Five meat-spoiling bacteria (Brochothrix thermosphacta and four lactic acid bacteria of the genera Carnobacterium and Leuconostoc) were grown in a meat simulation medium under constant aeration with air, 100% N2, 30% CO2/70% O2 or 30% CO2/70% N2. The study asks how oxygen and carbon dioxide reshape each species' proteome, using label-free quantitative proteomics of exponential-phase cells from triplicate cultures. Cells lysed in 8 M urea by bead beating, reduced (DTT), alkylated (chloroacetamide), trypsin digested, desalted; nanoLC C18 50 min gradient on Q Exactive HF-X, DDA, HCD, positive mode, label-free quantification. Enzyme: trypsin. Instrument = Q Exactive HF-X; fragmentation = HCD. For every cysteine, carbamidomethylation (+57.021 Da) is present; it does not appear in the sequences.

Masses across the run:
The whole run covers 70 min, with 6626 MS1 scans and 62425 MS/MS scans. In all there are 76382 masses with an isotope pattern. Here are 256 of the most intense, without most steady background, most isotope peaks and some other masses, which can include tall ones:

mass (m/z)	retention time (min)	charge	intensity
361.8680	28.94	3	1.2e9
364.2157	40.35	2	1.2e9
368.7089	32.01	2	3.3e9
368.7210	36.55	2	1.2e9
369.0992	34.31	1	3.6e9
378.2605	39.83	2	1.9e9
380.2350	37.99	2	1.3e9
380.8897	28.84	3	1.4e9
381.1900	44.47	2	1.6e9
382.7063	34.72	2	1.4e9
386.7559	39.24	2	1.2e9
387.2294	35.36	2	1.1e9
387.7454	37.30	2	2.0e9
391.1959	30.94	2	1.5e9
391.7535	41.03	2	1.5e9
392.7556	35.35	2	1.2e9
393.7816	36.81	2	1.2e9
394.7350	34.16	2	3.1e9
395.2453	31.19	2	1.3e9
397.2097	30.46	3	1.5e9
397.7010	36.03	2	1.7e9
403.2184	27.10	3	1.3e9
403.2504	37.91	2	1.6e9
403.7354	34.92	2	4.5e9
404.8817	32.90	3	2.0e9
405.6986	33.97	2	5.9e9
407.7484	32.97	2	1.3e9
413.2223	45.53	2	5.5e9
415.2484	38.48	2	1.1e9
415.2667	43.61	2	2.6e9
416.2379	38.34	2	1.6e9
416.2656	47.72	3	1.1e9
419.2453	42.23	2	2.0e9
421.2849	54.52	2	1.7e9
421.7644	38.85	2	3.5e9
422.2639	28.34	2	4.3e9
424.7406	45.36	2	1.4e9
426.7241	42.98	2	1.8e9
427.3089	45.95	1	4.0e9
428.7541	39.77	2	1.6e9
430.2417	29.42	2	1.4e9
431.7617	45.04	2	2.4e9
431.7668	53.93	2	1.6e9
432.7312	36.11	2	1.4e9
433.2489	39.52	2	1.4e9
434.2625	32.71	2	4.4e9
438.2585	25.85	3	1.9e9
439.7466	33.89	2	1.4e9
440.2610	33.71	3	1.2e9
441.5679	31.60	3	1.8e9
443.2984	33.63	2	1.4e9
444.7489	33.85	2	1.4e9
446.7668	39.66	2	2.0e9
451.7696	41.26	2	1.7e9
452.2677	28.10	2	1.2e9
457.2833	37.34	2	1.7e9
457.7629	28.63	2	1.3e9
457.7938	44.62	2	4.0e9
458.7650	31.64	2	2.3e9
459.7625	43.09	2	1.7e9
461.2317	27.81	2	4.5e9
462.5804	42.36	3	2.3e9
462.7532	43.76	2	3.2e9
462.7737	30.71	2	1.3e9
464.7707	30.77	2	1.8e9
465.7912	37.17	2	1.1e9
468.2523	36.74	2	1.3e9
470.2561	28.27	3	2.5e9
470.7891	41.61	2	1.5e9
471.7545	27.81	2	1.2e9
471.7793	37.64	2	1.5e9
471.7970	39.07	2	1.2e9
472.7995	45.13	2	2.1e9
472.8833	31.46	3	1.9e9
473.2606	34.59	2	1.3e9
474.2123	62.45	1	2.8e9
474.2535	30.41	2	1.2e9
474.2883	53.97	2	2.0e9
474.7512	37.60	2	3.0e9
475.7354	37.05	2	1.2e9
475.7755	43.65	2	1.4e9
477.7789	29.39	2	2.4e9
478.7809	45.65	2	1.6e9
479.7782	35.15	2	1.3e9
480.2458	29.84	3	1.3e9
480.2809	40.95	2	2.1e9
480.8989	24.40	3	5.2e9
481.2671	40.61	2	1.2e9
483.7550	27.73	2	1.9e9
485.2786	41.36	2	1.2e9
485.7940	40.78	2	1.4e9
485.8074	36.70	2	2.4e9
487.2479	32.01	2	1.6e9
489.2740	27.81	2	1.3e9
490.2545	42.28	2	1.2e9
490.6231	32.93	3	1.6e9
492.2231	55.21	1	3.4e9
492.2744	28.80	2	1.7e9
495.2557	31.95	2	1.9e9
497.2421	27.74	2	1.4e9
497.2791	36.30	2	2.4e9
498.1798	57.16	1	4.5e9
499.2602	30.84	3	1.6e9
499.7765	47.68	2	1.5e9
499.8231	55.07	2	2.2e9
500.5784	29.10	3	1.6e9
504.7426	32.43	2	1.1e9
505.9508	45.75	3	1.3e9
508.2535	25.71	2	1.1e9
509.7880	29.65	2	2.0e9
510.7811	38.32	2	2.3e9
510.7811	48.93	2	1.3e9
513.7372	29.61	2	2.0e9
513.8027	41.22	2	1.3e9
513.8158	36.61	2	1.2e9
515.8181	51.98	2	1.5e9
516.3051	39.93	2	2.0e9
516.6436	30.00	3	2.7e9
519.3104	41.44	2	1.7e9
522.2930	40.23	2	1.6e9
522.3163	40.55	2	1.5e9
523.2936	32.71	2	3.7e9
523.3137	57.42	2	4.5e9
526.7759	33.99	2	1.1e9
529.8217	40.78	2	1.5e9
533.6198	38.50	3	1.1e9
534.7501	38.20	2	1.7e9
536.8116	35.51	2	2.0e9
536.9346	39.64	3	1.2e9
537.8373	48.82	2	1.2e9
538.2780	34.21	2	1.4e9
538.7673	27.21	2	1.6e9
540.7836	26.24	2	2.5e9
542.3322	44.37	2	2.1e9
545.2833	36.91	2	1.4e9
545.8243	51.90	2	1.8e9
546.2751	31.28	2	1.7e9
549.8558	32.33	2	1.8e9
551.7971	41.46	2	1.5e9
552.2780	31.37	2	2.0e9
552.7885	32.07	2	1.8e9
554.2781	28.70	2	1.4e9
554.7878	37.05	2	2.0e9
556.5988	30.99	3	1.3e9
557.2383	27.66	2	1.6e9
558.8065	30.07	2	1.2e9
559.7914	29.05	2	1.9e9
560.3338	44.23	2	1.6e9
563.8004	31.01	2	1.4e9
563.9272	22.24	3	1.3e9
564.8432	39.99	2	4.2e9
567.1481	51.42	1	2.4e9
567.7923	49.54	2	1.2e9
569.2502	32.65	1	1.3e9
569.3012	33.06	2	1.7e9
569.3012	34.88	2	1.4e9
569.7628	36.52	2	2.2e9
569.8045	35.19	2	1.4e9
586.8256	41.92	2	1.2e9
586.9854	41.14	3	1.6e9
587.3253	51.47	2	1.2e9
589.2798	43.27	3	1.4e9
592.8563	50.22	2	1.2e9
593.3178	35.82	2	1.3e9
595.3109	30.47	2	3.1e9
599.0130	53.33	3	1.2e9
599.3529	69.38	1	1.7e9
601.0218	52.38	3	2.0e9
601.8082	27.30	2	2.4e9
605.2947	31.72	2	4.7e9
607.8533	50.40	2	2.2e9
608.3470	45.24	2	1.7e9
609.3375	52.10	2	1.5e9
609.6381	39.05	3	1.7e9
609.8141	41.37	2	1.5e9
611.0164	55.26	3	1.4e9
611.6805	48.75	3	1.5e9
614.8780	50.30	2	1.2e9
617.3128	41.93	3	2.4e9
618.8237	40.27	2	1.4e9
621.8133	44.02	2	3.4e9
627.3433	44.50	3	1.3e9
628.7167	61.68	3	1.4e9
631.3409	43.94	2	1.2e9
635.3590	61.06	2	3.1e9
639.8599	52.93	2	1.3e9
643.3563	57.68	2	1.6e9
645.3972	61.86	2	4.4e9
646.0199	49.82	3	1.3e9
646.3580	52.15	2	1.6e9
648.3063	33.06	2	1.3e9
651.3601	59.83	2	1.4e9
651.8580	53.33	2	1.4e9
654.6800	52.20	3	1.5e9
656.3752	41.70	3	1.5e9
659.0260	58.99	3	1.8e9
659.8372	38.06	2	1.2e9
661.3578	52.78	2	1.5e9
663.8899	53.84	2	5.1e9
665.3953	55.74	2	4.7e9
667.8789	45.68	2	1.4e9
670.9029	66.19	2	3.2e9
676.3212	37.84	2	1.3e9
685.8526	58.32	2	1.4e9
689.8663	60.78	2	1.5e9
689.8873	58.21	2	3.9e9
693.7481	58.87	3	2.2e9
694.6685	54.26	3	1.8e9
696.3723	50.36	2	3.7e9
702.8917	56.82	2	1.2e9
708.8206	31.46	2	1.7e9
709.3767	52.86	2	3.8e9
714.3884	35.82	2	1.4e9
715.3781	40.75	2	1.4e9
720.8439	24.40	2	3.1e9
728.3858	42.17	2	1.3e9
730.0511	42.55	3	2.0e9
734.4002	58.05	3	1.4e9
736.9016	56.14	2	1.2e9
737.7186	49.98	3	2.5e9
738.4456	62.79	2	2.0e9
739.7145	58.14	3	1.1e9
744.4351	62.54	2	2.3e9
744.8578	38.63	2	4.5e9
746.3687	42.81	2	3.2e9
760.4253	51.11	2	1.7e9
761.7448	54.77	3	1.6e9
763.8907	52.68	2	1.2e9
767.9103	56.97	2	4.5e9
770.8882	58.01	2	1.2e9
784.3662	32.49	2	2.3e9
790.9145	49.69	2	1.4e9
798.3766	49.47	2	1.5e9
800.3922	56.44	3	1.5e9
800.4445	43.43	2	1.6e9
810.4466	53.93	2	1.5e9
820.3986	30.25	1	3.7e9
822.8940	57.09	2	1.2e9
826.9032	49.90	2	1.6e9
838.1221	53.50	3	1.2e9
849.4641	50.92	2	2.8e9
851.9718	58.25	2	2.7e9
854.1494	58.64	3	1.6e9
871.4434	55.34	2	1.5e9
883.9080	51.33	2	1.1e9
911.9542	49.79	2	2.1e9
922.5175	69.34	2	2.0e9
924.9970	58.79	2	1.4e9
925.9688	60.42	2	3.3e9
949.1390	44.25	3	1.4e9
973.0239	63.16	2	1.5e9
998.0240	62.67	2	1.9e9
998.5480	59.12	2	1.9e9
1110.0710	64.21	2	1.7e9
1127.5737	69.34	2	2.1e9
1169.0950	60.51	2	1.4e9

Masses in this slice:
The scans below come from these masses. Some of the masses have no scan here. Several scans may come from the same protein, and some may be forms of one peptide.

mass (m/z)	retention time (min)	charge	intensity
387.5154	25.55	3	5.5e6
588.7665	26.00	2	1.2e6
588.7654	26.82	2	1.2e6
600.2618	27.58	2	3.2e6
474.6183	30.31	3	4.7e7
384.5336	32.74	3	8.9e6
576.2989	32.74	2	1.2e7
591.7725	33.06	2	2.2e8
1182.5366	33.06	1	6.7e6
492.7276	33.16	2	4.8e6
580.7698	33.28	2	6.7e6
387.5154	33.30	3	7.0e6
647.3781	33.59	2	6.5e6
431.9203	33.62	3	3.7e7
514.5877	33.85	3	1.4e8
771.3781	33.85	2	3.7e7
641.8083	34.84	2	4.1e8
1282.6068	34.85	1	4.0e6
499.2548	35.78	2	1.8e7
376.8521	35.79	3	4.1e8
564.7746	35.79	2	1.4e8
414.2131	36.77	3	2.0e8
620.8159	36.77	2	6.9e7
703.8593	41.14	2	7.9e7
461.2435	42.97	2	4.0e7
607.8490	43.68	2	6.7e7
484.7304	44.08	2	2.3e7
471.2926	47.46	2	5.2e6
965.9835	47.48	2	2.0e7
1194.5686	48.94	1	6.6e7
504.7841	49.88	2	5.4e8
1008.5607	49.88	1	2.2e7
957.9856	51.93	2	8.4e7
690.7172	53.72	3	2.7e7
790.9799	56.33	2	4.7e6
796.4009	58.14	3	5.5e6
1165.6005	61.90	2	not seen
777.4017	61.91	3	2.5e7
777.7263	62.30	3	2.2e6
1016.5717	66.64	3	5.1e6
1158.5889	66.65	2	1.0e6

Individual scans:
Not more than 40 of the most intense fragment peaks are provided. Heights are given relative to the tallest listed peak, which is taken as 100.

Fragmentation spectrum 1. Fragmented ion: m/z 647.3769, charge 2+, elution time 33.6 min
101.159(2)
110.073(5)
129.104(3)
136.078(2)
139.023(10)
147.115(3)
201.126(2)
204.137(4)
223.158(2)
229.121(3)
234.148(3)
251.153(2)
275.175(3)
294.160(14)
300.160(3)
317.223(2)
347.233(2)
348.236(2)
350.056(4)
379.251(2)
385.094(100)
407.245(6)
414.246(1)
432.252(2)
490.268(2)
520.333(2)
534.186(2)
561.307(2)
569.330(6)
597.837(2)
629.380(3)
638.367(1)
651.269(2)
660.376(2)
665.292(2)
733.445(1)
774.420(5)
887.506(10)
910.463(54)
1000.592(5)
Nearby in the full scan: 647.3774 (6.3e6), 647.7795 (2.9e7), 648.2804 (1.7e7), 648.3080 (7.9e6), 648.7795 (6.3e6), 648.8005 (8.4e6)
Ranking: {"VGHIINVASQAGK": "99%"}
Marked peaks:
mz,ion
147.115,y1
204.137,y2
275.175,y3
490.268,y5
561.307,y6
660.376,y7
774.420,y8
887.506,y9
1000.592,y10
569.330,y11++
597.837,y12++
294.160,b3
407.245,b4
520.333,b5
733.445,b7
129.104,a2
379.251,a4
638.367,parent-H2O++
110.073,immonium H

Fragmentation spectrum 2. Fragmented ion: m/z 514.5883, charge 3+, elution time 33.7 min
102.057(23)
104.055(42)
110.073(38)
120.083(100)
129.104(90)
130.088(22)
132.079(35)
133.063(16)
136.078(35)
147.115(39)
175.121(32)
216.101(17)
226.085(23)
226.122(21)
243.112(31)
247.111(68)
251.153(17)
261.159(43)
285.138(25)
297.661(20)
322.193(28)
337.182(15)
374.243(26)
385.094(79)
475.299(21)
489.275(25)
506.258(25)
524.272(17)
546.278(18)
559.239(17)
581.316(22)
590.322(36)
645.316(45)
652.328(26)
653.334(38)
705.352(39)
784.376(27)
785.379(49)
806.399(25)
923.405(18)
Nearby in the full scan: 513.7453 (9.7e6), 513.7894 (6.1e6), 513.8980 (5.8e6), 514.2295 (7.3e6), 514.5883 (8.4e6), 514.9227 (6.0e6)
Ranking: {"MKNTFNTDDTNLK": "90%"}
Marked peaks:
mz,ion
147.115,y1
374.243,y3
475.299,y4
590.322,y5
705.352,y6
806.399,y7
129.104,y1-H2O
130.088,y1-NH3
104.055,immonium M
120.083,immonium F

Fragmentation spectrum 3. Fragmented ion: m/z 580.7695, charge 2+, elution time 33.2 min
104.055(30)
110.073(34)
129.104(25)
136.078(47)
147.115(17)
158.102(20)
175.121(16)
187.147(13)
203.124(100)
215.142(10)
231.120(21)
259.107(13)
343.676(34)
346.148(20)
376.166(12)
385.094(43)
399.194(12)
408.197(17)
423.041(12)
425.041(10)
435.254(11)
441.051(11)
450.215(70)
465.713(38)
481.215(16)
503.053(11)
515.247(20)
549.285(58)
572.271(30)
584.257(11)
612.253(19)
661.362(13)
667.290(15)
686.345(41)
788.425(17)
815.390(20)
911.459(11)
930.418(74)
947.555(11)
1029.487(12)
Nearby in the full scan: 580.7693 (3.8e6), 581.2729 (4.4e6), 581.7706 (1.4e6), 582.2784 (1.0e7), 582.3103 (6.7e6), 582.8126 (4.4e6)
Ranking: {"MVDEHVGW[Dioxidation]R": "90%"}
Marked peaks:
mz,ion
175.121,y1
450.215,y3
549.285,y4
686.345,y5
343.676,y5++
815.390,y6
408.197,y6++
930.418,y7
465.713,y7++
1029.487,y8
515.247,y8++
231.120,b2
346.148,b3
612.253,b5
376.166,y2-NH3
399.194,y6-H2O++
203.124,a2
584.257,a5
104.055,immonium M
110.073,immonium H

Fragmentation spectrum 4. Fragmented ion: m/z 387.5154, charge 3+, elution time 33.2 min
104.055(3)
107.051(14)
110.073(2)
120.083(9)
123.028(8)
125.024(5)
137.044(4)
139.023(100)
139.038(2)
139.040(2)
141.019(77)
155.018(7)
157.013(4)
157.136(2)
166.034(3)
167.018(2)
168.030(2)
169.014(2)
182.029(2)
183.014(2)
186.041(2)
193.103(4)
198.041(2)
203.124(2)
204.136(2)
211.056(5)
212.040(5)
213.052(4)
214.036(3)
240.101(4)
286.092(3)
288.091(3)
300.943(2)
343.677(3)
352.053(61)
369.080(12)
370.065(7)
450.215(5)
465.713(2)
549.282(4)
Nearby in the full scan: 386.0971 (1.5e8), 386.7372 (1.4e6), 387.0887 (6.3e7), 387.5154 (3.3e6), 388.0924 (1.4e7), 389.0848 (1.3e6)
Ranking: {"MVDEHVGW[Dioxidation]R": "40%"}
Marked peaks:
mz,ion
450.215,y3
549.282,y4
343.677,y5++
465.713,y7++
203.124,a2
104.055,immonium M
110.073,immonium H

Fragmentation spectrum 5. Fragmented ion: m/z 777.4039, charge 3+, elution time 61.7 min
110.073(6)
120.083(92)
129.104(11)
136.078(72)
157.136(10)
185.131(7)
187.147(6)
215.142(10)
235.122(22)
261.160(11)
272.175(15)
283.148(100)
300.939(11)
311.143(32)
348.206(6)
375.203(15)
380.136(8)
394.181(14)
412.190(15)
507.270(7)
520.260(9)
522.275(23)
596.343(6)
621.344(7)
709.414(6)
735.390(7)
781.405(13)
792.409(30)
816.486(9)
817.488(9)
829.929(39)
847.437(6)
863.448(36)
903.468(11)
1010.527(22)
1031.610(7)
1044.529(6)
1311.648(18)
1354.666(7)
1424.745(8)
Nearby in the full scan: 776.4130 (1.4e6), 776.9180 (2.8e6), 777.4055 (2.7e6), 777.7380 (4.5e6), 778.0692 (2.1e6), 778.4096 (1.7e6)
Ranking: {"FYTLFPHIGDYIAGNVFNNK": "99%"}
Marked peaks:
mz,ion
261.160,y2
375.203,y3
522.275,y4
621.344,y5
735.390,y6
792.409,y7
863.448,y8
1311.648,y12
1424.745,y13
781.405,y14++
829.929,y15++
903.468,y16++
1010.527,y18++
311.143,b2
412.190,b3
1354.666,b11
129.104,y1-H2O
394.181,b3-H2O
507.270,b4-H2O
283.148,a2
157.136,int IA-CO
185.131,int IA
187.147,int TL-CO
215.142,int TL
235.122,int PH
348.206,int PHI
520.260,int PHIGD
110.073,immonium H
120.083,immonium F
136.078,immonium Y

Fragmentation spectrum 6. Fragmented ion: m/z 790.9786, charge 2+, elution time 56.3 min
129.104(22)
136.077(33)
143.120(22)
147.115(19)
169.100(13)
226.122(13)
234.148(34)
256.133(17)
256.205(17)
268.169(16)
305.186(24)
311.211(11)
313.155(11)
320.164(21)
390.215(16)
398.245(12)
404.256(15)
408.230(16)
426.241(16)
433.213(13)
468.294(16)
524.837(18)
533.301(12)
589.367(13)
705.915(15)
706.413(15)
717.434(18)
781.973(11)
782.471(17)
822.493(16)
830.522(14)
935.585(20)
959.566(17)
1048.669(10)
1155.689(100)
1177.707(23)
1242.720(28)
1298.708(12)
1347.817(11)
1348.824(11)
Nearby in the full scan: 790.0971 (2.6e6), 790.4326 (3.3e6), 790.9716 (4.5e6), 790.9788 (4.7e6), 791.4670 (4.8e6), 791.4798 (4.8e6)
Ranking: {"RELNLPVLLEVASK": "90%"}
Marked peaks:
mz,ion
147.115,y1
234.148,y2
305.186,y3
404.256,y4
533.301,y5
822.493,b7
935.585,b8
468.294,b8++
1048.669,b9
524.837,b9++
1177.707,b10
1347.817,b12
129.104,y1-H2O
781.973,parent-H2O++
782.471,parent-NH3++
1348.824,b12 13C
Likely interfering peptide: LGPASPVEITLLSQR/2 at m/z 790.96, with b3 268.169, y3 390.215, b5 426.241, y6 717.434, y7 830.522, y8 959.566, y10 1155.689, y11 1242.720

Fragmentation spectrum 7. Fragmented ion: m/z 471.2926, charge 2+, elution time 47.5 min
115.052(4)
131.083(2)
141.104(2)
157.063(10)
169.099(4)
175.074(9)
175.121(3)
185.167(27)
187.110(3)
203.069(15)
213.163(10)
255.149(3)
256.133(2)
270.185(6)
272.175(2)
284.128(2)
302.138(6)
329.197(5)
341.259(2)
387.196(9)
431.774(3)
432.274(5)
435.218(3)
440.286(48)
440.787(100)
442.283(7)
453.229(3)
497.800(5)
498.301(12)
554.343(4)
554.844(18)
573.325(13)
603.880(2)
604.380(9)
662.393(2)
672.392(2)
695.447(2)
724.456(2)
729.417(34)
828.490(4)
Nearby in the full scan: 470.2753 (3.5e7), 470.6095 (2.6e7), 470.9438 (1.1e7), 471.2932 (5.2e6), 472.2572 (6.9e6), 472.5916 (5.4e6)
Ranking: {"IVGVMGIPR": "99%"}
Marked peaks:
mz,ion
175.121,y1
272.175,y2
442.283,y4
573.325,y5
672.392,y6
729.417,y7
828.490,y8
213.163,b2
270.185,b3
255.149,y2-NH3
185.167,a2

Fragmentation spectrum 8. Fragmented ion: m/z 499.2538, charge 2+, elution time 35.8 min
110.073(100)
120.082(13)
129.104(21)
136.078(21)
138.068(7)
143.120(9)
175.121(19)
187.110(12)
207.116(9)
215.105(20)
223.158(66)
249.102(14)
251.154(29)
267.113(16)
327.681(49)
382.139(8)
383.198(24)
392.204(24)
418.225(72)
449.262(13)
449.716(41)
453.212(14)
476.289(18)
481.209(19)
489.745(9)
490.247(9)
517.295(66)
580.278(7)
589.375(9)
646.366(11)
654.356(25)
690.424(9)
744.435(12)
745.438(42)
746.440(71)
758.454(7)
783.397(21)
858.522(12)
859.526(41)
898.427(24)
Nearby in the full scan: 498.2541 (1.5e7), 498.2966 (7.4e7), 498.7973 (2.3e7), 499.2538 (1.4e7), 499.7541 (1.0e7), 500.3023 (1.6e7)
Ranking: {"VDEHVGWR": "99%"}
Marked peaks:
mz,ion
175.121,y1
418.225,y3
517.295,y4
654.356,y5
327.681,y5++
783.397,y6
392.204,y6++
898.427,y7
449.716,y7++
215.105,b2
481.209,b4
580.278,b5
383.198,y6-H2O++
187.110,a2
453.212,a4
490.247,parent-H2O++
249.102,int EH-H2O
267.113,int EH
382.139,int DEH
110.073,immonium H

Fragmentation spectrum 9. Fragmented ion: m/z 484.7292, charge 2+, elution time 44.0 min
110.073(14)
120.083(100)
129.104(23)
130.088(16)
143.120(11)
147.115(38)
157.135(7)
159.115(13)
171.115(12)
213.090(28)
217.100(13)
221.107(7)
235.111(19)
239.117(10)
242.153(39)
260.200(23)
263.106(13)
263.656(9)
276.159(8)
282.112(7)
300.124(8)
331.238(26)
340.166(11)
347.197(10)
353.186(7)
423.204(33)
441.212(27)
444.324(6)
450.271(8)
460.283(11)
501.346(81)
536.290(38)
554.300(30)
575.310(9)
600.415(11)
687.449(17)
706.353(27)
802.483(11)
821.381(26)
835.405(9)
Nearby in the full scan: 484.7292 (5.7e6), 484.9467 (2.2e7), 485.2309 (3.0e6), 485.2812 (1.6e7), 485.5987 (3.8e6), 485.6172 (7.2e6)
Ranking: {"FDMDLAEK": "99%"}
Marked peaks:
mz,ion
147.115,y1
276.159,y2
347.197,y3
460.283,y4
575.310,y5
706.353,y6
821.381,y7
263.106,b2
129.104,y1-H2O
130.088,y1-NH3
235.111,a2
120.083,immonium F
Likely interfering peptide: TTHTIPDSVGIALK/3 at m/z 484.95, with y2 260.200, y3 331.238, b3 340.166, b4 441.212, y4 444.324, y5 501.346, b5 554.300, y6 600.415, y7 687.449, y8 802.483

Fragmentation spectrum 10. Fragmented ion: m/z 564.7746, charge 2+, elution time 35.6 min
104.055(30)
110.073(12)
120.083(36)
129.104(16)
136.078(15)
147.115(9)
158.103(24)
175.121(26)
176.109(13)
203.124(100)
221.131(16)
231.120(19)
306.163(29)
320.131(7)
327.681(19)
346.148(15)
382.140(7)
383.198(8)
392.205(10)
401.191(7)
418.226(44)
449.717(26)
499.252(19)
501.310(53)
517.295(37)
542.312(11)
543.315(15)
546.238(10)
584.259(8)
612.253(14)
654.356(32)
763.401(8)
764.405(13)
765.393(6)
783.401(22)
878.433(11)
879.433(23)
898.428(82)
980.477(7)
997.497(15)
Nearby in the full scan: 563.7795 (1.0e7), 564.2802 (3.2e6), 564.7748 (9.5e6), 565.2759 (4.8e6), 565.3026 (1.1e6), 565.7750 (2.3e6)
Against scan 3, the neutral mass is about 31.99 Da lighter. Shared peaks include scan 3's b2, b3, b5 and y1. Moved by the same mass, divided by the ion's charge: scan 3's y3 to 418.226, y4 to 517.295, y5 to 654.356, y5++ to 327.681, y6 to 783.401.
Ranking: {"MVDEHVGWR": "99%"}
Marked peaks:
mz,ion
175.121,y1
418.226,y3
517.295,y4
654.356,y5
327.681,y5++
783.401,y6
392.205,y6++
898.428,y7
449.717,y7++
997.497,y8
499.252,y8++
231.120,b2
346.148,b3
612.253,b5
765.393,y6-H2O
383.198,y6-H2O++
980.477,y8-NH3
203.124,a2
584.259,a5
382.140,int DEH
104.055,immonium M
110.073,immonium H

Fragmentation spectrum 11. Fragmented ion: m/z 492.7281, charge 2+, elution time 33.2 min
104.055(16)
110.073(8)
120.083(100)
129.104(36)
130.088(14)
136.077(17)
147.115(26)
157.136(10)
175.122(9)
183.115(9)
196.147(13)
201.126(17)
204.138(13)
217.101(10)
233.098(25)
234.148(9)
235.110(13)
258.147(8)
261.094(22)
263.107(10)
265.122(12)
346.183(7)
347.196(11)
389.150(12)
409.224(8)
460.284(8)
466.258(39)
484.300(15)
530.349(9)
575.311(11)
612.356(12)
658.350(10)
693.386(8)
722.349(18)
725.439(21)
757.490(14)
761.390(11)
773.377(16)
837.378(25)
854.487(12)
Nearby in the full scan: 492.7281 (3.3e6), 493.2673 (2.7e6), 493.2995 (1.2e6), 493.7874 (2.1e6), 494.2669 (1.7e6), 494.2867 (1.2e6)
Against scan 9, this peptide measures about 16.00 Da heavier. Shared peaks include that scan's b2, y1, y3, y4 and y5. Moved by the same mass: that scan's y6 to 722.349, y7 to 837.378.
Ranking: {"FDM[Oxidation]DLAEK": "99%"}
Marked peaks:
mz,ion
147.115,y1
347.196,y3
460.284,y4
575.311,y5
722.349,y6
837.378,y7
263.107,b2
129.104,y1-H2O
130.088,y1-NH3
258.147,y2-H2O
658.350,y6-CH4SO
773.377,y7-CH4SO
235.110,a2
104.055,immonium M
120.083,immonium F

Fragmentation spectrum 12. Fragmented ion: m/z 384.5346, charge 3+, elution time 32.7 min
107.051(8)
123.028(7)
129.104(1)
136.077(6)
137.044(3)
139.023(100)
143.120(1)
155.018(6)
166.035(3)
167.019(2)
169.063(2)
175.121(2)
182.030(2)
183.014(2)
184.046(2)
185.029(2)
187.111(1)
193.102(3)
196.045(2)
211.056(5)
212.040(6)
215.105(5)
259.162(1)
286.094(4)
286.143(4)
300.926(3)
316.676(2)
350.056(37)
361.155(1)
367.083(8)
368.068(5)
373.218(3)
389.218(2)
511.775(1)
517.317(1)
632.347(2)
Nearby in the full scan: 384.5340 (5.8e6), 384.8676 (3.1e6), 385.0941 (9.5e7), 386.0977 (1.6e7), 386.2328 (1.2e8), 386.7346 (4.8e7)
Ranking: {"EGGYLDKVDR": "90%"}
Marked peaks:
mz,ion
175.121,y1
389.218,y3
517.317,y4
259.162,y4++
632.347,y5
316.676,y5++
373.218,y6++
511.775,y9++
169.063,b2-H2O
136.077,immonium Y

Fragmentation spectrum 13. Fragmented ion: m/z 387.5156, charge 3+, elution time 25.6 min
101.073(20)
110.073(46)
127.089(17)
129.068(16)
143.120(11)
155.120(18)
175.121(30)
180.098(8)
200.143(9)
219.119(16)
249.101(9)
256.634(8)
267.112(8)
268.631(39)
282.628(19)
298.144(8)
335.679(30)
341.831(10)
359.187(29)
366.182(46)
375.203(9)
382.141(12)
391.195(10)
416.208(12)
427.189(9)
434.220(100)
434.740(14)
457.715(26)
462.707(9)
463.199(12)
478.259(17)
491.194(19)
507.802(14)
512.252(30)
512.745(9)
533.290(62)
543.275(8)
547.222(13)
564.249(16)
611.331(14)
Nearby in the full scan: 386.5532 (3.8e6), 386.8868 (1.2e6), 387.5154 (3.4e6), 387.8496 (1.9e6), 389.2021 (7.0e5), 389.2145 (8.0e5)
Ranking: {"M[Oxidation]VDEHVGW[Oxidation]R": "75%"}
Marked peaks:
mz,ion
175.121,y1
434.220,y3
533.290,y4
335.679,y5++
457.715,y7++
359.187,y2-H2O
416.208,y3-H2O
391.195,y6-H2O++
298.144,b3-CH4SO
427.189,b4-CH4SO
564.249,b5-CH4SO
219.119,a2
366.182,parent-CH4SO+++
382.141,int DEH
110.073,immonium H

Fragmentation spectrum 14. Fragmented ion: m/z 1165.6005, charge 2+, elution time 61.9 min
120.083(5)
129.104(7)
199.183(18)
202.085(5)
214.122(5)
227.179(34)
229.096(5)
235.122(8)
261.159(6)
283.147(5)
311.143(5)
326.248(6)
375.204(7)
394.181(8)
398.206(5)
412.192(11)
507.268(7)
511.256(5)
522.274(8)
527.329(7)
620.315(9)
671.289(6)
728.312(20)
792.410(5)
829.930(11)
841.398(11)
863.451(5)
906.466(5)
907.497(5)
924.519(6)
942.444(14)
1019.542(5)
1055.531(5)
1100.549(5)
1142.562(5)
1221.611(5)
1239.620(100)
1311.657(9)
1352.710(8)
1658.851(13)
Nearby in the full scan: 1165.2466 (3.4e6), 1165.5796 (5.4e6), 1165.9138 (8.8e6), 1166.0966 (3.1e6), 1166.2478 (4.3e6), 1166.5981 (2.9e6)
The same neutral mass as scan 5, at another charge and at about the same time. Shared peaks include that scan's b3, y2, y3, y4, y7, y8, y12 and y15++.
Ranking: {"FYTLFPHIGDYIAGNVFNNK": "99%"}
Marked peaks:
mz,ion
261.159,y2
375.204,y3
522.274,y4
792.410,y7
863.451,y8
1311.657,y12
1658.851,y15
829.930,y15++
311.143,b2
412.192,b3
906.466,b7
1019.542,b8
129.104,y1-H2O
394.181,b3-H2O
507.268,b4-H2O
283.147,a2
120.083,immonium F

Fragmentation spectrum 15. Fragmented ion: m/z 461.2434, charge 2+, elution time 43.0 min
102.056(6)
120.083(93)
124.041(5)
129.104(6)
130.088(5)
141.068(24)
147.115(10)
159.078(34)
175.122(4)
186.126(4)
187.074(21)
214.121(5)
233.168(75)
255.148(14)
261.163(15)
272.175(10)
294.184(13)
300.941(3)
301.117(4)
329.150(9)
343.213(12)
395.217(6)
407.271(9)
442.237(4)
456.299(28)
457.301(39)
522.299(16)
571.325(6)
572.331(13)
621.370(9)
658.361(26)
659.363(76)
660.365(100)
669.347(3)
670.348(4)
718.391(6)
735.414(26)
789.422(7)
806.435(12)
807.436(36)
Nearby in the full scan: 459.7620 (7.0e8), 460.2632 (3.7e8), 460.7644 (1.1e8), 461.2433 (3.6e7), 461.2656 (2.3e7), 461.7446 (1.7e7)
Ranking: {"GENVDLFK": "99%"}
Marked peaks:
mz,ion
147.115,y1
294.184,y2
407.271,y3
522.299,y4
621.370,y5
735.414,y6
187.074,b2
301.117,b3
129.104,y1-H2O
130.088,y1-NH3
718.391,y6-NH3
159.078,a2
329.150,int NVD
442.237,int NVDL
102.056,immonium E
120.083,immonium F
Likely interfering peptide: LFSDIAPR/2 at m/z 459.76, with y1 175.122, b2 261.163, y2 272.175, y3 343.213, y4 456.299, y5 571.325, y6 658.361

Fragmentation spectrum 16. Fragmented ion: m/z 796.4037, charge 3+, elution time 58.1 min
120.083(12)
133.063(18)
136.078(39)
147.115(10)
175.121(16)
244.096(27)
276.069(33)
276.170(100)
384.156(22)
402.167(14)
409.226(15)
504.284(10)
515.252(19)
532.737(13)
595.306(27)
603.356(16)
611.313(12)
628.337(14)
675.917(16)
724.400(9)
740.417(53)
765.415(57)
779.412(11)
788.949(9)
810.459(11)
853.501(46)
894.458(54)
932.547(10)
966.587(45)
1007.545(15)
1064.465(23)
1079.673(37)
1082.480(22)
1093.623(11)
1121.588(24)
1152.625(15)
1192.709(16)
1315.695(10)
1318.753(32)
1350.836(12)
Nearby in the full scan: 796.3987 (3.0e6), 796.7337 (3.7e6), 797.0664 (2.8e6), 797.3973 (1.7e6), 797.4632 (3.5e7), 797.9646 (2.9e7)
Ranking: {"NGW[Oxidation]GHIAADGSIANLEGLWYAR": "35%"}
Marked peaks:
mz,ion
175.121,y1
409.226,y3
595.306,y4
765.415,y6
894.458,y7
1007.545,y8
1121.588,y9
1082.480,b11
1064.465,b11-H2O
532.737,b11-H2O++
244.096,int ADG
136.078,immonium Y

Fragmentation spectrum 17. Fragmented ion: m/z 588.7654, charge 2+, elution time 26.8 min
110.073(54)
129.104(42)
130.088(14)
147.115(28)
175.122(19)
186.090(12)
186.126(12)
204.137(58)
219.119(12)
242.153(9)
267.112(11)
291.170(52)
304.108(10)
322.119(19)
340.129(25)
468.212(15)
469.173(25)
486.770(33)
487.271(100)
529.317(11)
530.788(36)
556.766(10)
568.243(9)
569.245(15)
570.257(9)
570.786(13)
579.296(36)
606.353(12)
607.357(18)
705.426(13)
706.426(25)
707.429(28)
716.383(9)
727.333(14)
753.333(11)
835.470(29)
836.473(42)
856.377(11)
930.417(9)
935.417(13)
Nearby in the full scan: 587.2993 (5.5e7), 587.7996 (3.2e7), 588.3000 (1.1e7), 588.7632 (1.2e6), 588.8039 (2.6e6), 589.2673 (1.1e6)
Ranking: none found

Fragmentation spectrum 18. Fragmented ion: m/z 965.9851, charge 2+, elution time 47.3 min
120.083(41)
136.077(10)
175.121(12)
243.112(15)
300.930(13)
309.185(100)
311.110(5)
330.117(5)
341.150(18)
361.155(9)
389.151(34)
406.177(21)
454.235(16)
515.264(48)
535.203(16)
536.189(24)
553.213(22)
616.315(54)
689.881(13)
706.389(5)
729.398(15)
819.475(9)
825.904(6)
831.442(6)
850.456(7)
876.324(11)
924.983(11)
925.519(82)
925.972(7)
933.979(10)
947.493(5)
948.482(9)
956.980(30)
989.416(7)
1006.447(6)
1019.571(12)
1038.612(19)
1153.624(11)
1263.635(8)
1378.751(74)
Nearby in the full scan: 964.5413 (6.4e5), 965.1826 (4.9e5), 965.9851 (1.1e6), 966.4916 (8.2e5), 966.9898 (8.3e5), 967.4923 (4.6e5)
Ranking: {"QNYM[Oxidation]PQDLPVITPQDR": "99%"}
Marked peaks:
mz,ion
175.121,y1
515.264,y4
616.315,y5
729.398,y6
925.519,y8
1038.612,y9
1153.624,y10
1378.751,y12
689.881,y12++
243.112,b2
406.177,b3
553.213,b4
1006.447,b8
389.151,b3-NH3
535.203,b4-H2O
536.189,b4-NH3
876.324,b7-NH3
989.416,b8-NH3
933.979,parent-CH4SO++
956.980,parent-H2O++
311.110,int YM[Oxidation]
341.150,int PQD
454.235,int PQDL
136.077,immonium Y

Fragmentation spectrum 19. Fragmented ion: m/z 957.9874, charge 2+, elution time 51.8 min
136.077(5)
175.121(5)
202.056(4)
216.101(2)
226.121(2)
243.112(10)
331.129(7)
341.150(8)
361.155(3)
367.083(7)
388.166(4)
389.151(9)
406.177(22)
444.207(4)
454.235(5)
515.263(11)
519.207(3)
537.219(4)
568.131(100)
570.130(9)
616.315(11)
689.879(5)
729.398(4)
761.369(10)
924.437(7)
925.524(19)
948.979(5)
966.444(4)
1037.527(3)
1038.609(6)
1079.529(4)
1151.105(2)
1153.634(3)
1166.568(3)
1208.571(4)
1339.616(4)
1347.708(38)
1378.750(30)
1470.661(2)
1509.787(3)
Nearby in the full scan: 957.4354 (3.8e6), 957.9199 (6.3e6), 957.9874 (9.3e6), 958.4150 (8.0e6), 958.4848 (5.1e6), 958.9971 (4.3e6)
Relative to scan 18, the neutral mass is about 16.00 Da lighter. The peaks in common include that scan's y4, y5, y6, y8, y9, y10, y12 and y12++. Moved by the same mass: scan 18's b4 to 537.219.
Ranking: {"QNYMPQDLPVITPQDR": "99%"}
Marked peaks:
mz,ion
175.121,y1
515.263,y4
616.315,y5
729.398,y6
925.524,y8
1038.609,y9
1153.634,y10
1378.750,y12
689.879,y12++
1509.787,y13
243.112,b2
406.177,b3
537.219,b4
388.166,b3-H2O
389.151,b3-NH3
519.207,b4-H2O
948.979,parent-H2O++
226.121,int PQ
341.150,int PQD
454.235,int PQDL
136.077,immonium Y

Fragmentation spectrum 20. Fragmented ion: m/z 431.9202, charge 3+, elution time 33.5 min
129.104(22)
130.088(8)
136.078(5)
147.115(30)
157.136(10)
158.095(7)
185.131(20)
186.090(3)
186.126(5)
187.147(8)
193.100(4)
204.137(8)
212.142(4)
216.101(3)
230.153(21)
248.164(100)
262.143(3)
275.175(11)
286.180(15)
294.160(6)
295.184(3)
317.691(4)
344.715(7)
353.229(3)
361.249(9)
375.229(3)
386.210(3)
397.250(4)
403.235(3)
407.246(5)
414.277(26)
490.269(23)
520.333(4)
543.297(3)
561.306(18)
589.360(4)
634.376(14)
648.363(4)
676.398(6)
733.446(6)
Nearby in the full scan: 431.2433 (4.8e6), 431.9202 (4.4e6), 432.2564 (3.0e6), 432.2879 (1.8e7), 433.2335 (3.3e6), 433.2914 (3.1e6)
The same neutral mass as scan 1, in a different charge state and at about the same time. Recurring here: scan 1's b4, b5, b7, y1, y2, y3, y5 and y6.
Ranking: {"VGHIINVASQAGK": "99%"}
Marked peaks:
mz,ion
147.115,y1
204.137,y2
275.175,y3
403.235,y4
490.269,y5
561.306,y6
294.160,b3
407.246,b4
520.333,b5
634.376,b6
317.691,b6++
733.446,b7
130.088,y1-NH3
186.126,y2-H2O
386.210,y4-NH3
543.297,y6-H2O
129.104,a2

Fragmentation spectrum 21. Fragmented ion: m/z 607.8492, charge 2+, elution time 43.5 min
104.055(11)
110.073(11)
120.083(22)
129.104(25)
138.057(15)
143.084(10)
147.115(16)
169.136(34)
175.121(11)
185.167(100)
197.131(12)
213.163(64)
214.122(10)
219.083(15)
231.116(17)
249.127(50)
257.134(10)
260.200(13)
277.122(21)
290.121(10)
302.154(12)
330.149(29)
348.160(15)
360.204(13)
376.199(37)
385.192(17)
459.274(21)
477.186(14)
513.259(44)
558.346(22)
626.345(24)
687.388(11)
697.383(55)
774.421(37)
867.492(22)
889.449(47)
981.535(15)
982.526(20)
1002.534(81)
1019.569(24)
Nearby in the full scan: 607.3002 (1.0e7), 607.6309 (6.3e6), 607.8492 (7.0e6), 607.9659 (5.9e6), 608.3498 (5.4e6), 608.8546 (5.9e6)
Ranking: {"LVLDSEVVANR": "99%"}
Marked peaks:
mz,ion
175.121,y1
360.204,y3
459.274,y4
558.346,y5
687.388,y6
774.421,y7
889.449,y8
1002.534,y9
213.163,b2
185.167,a2
Likely interfering peptide: EFAM[Oxidation]AAAMNGIALHGGSR/3 at m/z 607.30, with b2 277.122, b3 348.160, y4 376.199, y5 513.259, y6 626.345, y7 697.383, y9 867.492, y10 981.535

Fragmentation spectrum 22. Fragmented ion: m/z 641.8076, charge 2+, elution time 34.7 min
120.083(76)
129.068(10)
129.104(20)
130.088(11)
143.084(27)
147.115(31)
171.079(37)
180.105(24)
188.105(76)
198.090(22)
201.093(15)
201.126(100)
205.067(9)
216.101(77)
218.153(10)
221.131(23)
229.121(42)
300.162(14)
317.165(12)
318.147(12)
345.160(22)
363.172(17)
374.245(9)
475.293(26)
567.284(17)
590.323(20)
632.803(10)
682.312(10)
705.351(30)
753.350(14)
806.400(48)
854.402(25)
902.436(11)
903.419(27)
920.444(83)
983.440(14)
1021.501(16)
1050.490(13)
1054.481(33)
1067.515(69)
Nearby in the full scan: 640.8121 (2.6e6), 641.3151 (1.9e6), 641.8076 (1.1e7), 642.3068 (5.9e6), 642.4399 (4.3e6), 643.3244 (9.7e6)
Compared with scan 2, the neutral mass is about 259.14 Da lighter. Recurring here: that scan's y1, y3, y4, y5, y6 and y7.
Ranking: {"NTFNTDDTNLK": "99%"}
Marked peaks:
mz,ion
147.115,y1
374.245,y3
475.293,y4
590.323,y5
705.351,y6
806.400,y7
920.444,y8
1067.515,y9
216.101,b2
363.172,b3
129.104,y1-H2O
130.088,y1-NH3
902.436,y8-H2O
903.419,y8-NH3
1050.490,y9-NH3
198.090,b2-H2O
345.160,b3-H2O
188.105,a2
632.803,parent-H2O++
120.083,immonium F
Likely interfering peptide: DIAETADYGEAK/2 at m/z 641.80, with y2 218.153, b2 229.121, b3 300.162, y5 567.284, y6 682.312, y7 753.350, y8 854.402, y9 983.440, y10 1054.481

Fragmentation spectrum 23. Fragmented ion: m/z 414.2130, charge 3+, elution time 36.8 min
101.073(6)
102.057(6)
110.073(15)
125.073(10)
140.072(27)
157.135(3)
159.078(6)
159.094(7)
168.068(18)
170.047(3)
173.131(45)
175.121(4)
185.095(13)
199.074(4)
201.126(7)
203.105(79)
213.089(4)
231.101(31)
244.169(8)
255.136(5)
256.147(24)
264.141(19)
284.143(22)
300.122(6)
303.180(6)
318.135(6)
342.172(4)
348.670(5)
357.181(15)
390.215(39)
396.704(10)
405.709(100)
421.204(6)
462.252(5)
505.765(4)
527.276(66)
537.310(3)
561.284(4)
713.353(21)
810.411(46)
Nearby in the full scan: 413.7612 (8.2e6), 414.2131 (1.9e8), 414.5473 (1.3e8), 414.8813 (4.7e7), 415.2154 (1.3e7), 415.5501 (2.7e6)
Ranking: {"TESLPWHSAGR": "99%"}
Marked peaks:
mz,ion
175.121,y1
303.180,y3
390.215,y4
527.276,y5
264.141,y5++
713.353,y6
357.181,y6++
810.411,y7
405.709,y7++
462.252,y8++
505.765,y9++
231.101,b2
318.135,b3
255.136,y5-H2O++
348.670,y6-NH3++
396.704,y7-H2O++
561.284,y10-H2O++
213.089,b2-H2O
300.122,b3-H2O
203.105,a2
159.078,int SA
173.131,int SL-CO
201.126,int SL
256.147,int PW-CO
284.143,int PW
421.204,int PWH
102.057,immonium E
110.073,immonium H
159.094,immonium W

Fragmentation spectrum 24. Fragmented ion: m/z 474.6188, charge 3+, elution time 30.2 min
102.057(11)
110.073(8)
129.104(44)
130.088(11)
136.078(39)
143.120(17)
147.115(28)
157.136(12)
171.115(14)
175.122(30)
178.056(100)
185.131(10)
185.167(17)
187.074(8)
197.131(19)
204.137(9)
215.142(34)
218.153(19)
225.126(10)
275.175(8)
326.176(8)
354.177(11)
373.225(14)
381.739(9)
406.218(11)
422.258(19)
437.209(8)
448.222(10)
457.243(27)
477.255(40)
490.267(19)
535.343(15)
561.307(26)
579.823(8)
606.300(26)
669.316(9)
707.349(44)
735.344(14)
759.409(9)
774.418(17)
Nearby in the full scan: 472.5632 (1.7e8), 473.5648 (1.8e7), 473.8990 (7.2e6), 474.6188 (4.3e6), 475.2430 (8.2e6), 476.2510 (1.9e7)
Compared with scan 1, the neutral mass is about 128.10 Da heavier. Recurring here: scan 1's y1, y2, y3, y5, y6 and y8. Shifted by that mass: that scan's b3 to 422.258 (b4 here), b4 to 535.343 (b5 here).
Ranking: {"KVGHIINVASQAGK": "99%"}
Marked peaks:
mz,ion
147.115,y1
204.137,y2
275.175,y3
490.267,y5
561.307,y6
774.418,y8
422.258,b4
535.343,b5
381.739,b7++
129.104,y1-H2O
130.088,y1-NH3
373.225,b7-NH3++
110.073,immonium H

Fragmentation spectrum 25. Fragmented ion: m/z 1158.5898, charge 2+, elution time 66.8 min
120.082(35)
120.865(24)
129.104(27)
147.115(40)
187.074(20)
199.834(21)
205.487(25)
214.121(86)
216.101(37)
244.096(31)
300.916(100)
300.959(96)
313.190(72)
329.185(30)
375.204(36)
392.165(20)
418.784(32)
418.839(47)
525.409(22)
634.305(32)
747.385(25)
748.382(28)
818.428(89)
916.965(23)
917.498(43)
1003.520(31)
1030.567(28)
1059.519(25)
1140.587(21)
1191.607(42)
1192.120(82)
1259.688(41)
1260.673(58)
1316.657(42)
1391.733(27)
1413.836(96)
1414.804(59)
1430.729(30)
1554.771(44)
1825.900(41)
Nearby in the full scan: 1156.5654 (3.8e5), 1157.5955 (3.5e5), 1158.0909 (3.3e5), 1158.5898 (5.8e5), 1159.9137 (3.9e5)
Ranking: {"VNVLGM[Oxidation]MYMTQ[Deamidated]LVALQMAER with an M+1 precursor": "80%"}
Marked peaks:
mz,ion
375.204,y3
634.305,y5
747.385,y6
818.428,y7
917.498,y8
1030.567,y9
1260.673,y11
1391.733,y12
1554.771,y13
214.121,b2
313.190,b3
748.382,y6 13C

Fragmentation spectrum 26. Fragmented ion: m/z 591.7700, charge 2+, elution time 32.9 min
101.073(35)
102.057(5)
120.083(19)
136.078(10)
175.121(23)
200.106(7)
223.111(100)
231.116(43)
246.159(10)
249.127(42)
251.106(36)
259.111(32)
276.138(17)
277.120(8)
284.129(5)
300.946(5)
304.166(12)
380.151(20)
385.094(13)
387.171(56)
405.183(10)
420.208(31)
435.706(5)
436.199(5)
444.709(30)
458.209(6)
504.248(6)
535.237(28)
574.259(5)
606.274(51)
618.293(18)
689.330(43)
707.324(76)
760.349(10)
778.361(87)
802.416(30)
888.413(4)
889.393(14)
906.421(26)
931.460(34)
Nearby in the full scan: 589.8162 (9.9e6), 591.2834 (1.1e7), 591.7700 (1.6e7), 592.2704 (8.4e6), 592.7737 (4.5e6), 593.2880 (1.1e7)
Ranking: {"EFQATADNMR": "99%"}
Marked peaks:
mz,ion
175.121,y1
420.208,y3
535.237,y4
606.274,y5
707.324,y6
778.361,y7
906.421,y8
277.120,b2
405.183,b3
760.349,y7-H2O
888.413,y8-H2O
889.393,y8-NH3
444.709,y8-H2O++
259.111,b2-H2O
387.171,b3-H2O
458.209,b4-H2O
102.057,a1
249.127,a2
200.106,int QA
276.138,int FQ
101.073,immonium Q
120.083,immonium F

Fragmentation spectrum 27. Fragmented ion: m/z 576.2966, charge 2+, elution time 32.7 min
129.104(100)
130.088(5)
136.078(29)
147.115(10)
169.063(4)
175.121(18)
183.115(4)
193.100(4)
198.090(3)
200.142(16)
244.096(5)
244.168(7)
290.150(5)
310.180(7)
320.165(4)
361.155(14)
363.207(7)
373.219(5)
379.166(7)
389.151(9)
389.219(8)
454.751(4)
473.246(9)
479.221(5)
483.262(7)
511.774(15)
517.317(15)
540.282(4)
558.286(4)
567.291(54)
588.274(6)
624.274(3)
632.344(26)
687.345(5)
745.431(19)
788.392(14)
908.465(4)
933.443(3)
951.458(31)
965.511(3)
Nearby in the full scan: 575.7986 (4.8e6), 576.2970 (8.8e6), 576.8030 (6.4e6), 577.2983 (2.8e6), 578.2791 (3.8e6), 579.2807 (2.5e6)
Same neutral mass as scan 12, at another charge and at about the same time. Recurring here: scan 12's y1, y3, y4, y5, y6++ and y9++.
Ranking: {"EGGYLDKVDR": "99%"}
Marked peaks:
mz,ion
175.121,y1
290.150,y2
389.219,y3
517.317,y4
632.344,y5
745.431,y6
373.219,y6++
454.751,y7++
965.511,y8
483.262,y8++
511.774,y9++
244.096,b3
169.063,b2-H2O
389.151,b4-H2O
567.291,parent-H2O++
136.078,immonium Y

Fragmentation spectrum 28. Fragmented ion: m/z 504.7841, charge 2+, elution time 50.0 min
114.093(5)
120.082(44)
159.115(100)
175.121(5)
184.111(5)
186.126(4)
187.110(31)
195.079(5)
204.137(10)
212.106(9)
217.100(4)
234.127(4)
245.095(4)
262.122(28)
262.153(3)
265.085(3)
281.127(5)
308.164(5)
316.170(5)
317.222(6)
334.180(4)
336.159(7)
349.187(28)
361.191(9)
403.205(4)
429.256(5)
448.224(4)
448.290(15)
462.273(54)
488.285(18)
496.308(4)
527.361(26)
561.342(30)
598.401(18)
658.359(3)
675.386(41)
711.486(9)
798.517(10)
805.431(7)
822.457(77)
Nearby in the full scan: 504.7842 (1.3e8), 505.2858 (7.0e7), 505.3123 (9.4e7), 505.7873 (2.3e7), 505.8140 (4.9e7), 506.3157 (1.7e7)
Ranking: {"SVFNVLSSR": "99%"}
Marked peaks:
mz,ion
175.121,y1
262.153,y2
349.187,y3
462.273,y4
561.342,y5
675.386,y6
822.457,y7
187.110,b2
334.180,b3
448.224,b4
658.359,y6-NH3
805.431,y7-NH3
316.170,b3-H2O
159.115,a2
234.127,int FN-CO
262.122,int FN
361.191,int VFN
120.082,immonium F

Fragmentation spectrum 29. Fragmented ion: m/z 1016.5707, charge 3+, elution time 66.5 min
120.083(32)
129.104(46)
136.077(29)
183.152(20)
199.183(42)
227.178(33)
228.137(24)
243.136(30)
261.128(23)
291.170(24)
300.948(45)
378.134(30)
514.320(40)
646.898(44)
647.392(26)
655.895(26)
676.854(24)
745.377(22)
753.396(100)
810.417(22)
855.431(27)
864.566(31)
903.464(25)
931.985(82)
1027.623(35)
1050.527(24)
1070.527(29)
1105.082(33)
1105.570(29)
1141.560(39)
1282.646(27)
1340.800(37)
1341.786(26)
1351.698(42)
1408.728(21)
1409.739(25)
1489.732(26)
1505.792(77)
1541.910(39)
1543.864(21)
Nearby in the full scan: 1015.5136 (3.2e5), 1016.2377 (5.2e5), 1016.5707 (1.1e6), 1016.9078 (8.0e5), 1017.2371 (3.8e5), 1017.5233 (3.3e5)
Ranking: {"LELKPLGIYVTTVNPGPIATNFFDIADK with an M+1 precursor": "90%"}
Marked peaks:
mz,ion
855.431,y7
1070.527,y9
1141.560,y10
1351.698,y12
1408.728,y13
1505.792,y14
753.396,y14++
810.417,y15++
243.136,b2
864.566,b8
1027.623,b9
514.320,b9++
1541.910,b14
129.104,y1-H2O
655.895,b12-H2O++
120.083,immonium F
136.077,immonium Y
1409.739,y13 13C

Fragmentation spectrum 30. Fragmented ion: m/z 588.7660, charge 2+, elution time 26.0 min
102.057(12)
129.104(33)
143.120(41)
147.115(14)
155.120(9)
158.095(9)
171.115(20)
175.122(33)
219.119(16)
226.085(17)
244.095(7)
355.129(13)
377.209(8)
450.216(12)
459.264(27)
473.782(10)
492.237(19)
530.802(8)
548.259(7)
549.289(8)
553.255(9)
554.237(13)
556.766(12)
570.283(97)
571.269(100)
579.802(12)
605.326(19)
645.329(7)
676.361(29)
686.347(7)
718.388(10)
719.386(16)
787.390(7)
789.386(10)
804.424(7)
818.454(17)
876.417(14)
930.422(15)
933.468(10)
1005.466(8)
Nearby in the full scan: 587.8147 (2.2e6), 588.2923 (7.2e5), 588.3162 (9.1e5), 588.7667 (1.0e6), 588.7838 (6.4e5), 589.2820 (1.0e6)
Ranking: {"M[Oxidation]VDEHVGW[Dioxidation]R": "40%"}
Marked peaks:
mz,ion
175.122,y1
450.216,y3
549.289,y4
686.347,y5
930.422,y7
158.095,y1-NH3
219.119,a2
556.766,parent-CH4SO++
102.057,immonium E

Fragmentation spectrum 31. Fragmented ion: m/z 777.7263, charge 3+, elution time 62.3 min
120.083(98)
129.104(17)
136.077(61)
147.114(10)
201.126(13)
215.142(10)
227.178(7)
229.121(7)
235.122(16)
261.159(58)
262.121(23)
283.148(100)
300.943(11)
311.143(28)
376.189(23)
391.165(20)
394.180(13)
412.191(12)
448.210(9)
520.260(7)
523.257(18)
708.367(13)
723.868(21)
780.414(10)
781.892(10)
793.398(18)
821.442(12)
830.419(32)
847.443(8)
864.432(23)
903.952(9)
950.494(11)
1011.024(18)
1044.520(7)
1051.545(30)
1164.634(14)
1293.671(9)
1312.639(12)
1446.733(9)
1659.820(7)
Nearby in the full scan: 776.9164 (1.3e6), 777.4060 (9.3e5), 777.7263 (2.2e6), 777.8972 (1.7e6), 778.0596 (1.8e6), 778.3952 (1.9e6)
Relative to scan 5, the neutral mass is about 0.97 Da heavier. The peaks in common include scan 5's b2, b3 and y2. Shifted by that mass, divided by the ion's charge: that scan's y8 to 864.432, y12 to 1312.639, y14++ to 781.892, y15++ to 830.419, y16++ to 903.952.
Ranking: {"FYTLFPHIGDYIAGNVFN[Deamidated]NK": "95%"}
Marked peaks:
mz,ion
147.114,y1
261.159,y2
376.189,y3
523.257,y4
793.398,y7
864.432,y8
1312.639,y12
781.892,y14++
1659.820,y15
830.419,y15++
903.952,y16++
1011.024,y18++
311.143,b2
412.191,b3
129.104,y1-H2O
394.180,b3-H2O
283.148,a2
215.142,int TL
235.122,int PH
520.260,int PHIGD
120.083,immonium F
136.077,immonium Y

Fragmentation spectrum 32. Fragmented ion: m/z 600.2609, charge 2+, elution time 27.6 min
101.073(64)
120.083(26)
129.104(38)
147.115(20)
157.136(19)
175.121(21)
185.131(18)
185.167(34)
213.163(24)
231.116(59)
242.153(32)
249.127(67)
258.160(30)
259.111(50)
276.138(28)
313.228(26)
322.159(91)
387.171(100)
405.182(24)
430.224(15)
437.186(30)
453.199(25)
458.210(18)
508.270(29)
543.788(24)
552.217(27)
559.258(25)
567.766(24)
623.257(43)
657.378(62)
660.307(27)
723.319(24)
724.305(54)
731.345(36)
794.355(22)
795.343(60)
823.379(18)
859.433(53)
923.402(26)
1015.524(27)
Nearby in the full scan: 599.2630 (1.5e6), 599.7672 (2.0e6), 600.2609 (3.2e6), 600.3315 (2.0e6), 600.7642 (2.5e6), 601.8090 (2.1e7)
Compared with scan 26, the neutral mass is about 16.98 Da heavier. Recurring here: that scan's b3 and y1. Moved by the same mass: that scan's y3 to 437.186, y4 to 552.217, y5 to 623.257, y6 to 724.305, y7 to 795.343.
Ranking: {"EFQATADN[Deamidated]M[Oxidation]R": "99%"}
Marked peaks:
mz,ion
175.121,y1
322.159,y2
437.186,y3
552.217,y4
623.257,y5
724.305,y6
795.343,y7
923.402,y8
405.182,b3
258.160,y2-CH4SO
660.307,y6-CH4SO
731.345,y7-CH4SO
453.199,y8-H2O++
259.111,b2-H2O
387.171,b3-H2O
458.210,b4-H2O
559.258,b5-H2O
249.127,a2
276.138,int FQ
101.073,immonium Q
120.083,immonium F

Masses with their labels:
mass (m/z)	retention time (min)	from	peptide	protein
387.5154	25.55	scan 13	M[Oxidation]VDEHVGW[Oxidation]R (uncertain)	tdc, if the peptide is right
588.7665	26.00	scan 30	M[Oxidation]VDEHVGW[Dioxidation]R (only a guess)	tdc, if the peptide is right
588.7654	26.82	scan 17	unlabelled	-
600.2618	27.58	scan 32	EFQATADN[Deamidated]M[Oxidation]R	tdc
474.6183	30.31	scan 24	KVGHIINVASQAGK	SDR family oxidoreductase (A0AAW9K353)
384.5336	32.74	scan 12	EGGYLDKVDR	SDR family oxidoreductase (A0AAW9K353)
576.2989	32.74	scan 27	EGGYLDKVDR	SDR family oxidoreductase (A0AAW9K353)
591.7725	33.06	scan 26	EFQATADNMR	tdc
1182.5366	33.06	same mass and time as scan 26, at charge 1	EFQATADNMR	tdc
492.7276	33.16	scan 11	FDM[Oxidation]DLAEK	SDR family oxidoreductase (A0AAW9K353)
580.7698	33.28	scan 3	MVDEHVGW[Dioxidation]R	tdc
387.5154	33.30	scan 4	MVDEHVGW[Dioxidation]R (only a guess)	tdc, if the peptide is right
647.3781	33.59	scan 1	VGHIINVASQAGK	SDR family oxidoreductase (A0AAW9K353)
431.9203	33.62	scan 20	VGHIINVASQAGK	SDR family oxidoreductase (A0AAW9K353)
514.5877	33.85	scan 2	MKNTFNTDDTNLK	tdc
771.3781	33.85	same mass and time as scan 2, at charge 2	MKNTFNTDDTNLK	tdc
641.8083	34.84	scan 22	NTFNTDDTNLK	tdc
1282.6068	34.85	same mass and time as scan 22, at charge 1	NTFNTDDTNLK	tdc
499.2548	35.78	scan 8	VDEHVGWR	tdc
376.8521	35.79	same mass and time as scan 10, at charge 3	MVDEHVGWR	tdc
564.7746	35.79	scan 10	MVDEHVGWR	tdc
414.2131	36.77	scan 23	TESLPWHSAGR	tdc
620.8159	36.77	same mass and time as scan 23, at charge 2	TESLPWHSAGR	tdc
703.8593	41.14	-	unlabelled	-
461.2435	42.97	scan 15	GENVDLFK	tdc
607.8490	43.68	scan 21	LVLDSEVVANR	SDR family oxidoreductase (A0AAW9K353)
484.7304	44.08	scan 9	FDMDLAEK	SDR family oxidoreductase (A0AAW9K353)
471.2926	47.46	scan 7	IVGVMGIPR	SDR family oxidoreductase (A0AAW9K353)
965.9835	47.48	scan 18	QNYM[Oxidation]PQDLPVITPQDR	tdc
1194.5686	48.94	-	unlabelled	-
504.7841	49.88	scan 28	SVFNVLSSR	tdc
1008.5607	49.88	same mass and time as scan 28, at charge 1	SVFNVLSSR	tdc
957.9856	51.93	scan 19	QNYMPQDLPVITPQDR	tdc
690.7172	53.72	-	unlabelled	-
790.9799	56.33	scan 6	RELNLPVLLEVASK	SDR family oxidoreductase (A0AAW9K353)
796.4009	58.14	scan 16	NGW[Oxidation]GHIAADGSIANLEGLWYAR (only a guess)	tdc, if the peptide is right
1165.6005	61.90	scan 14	FYTLFPHIGDYIAGNVFNNK	SDR family oxidoreductase (A0AAW9K353)
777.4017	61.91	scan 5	FYTLFPHIGDYIAGNVFNNK	SDR family oxidoreductase (A0AAW9K353)
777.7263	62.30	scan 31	FYTLFPHIGDYIAGNVFN[Deamidated]NK	SDR family oxidoreductase (A0AAW9K353)
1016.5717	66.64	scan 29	LELKPLGIYVTTVNPGPIATNFFDIADK with an M+1 precursor	SDR family oxidoreductase (A0AAW9K353)
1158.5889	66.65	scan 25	VNVLGM[Oxidation]MYMTQ[Deamidated]LVALQMAER with an M+1 precursor (uncertain)	SDR family oxidoreductase (A0AAW9K353), if the peptide is right

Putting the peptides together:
- Scans 1, 5, 6, 7, 9, 11, 12, 14, 20, 21, 24, 27, 29 and 31: 9 peptides of SDR family oxidoreductase (RAK27_05815, A0AAW9K353). These scans cover residues 107-114, 138-151 and 176-267 of its 267 residues. Scan 25 may belong here too.
- Scans 2, 3, 8, 10, 15, 18, 19, 22, 23, 26, 28 and 32: 9 peptides of Tyrosine decarboxylase (tdc, A0AAW9K3Z8). These scans cover residues 1-13, 21-28, 34-58, 62-80 and 83-93 of its 618 residues. Scans 4, 13, 16 and 30 may belong here too.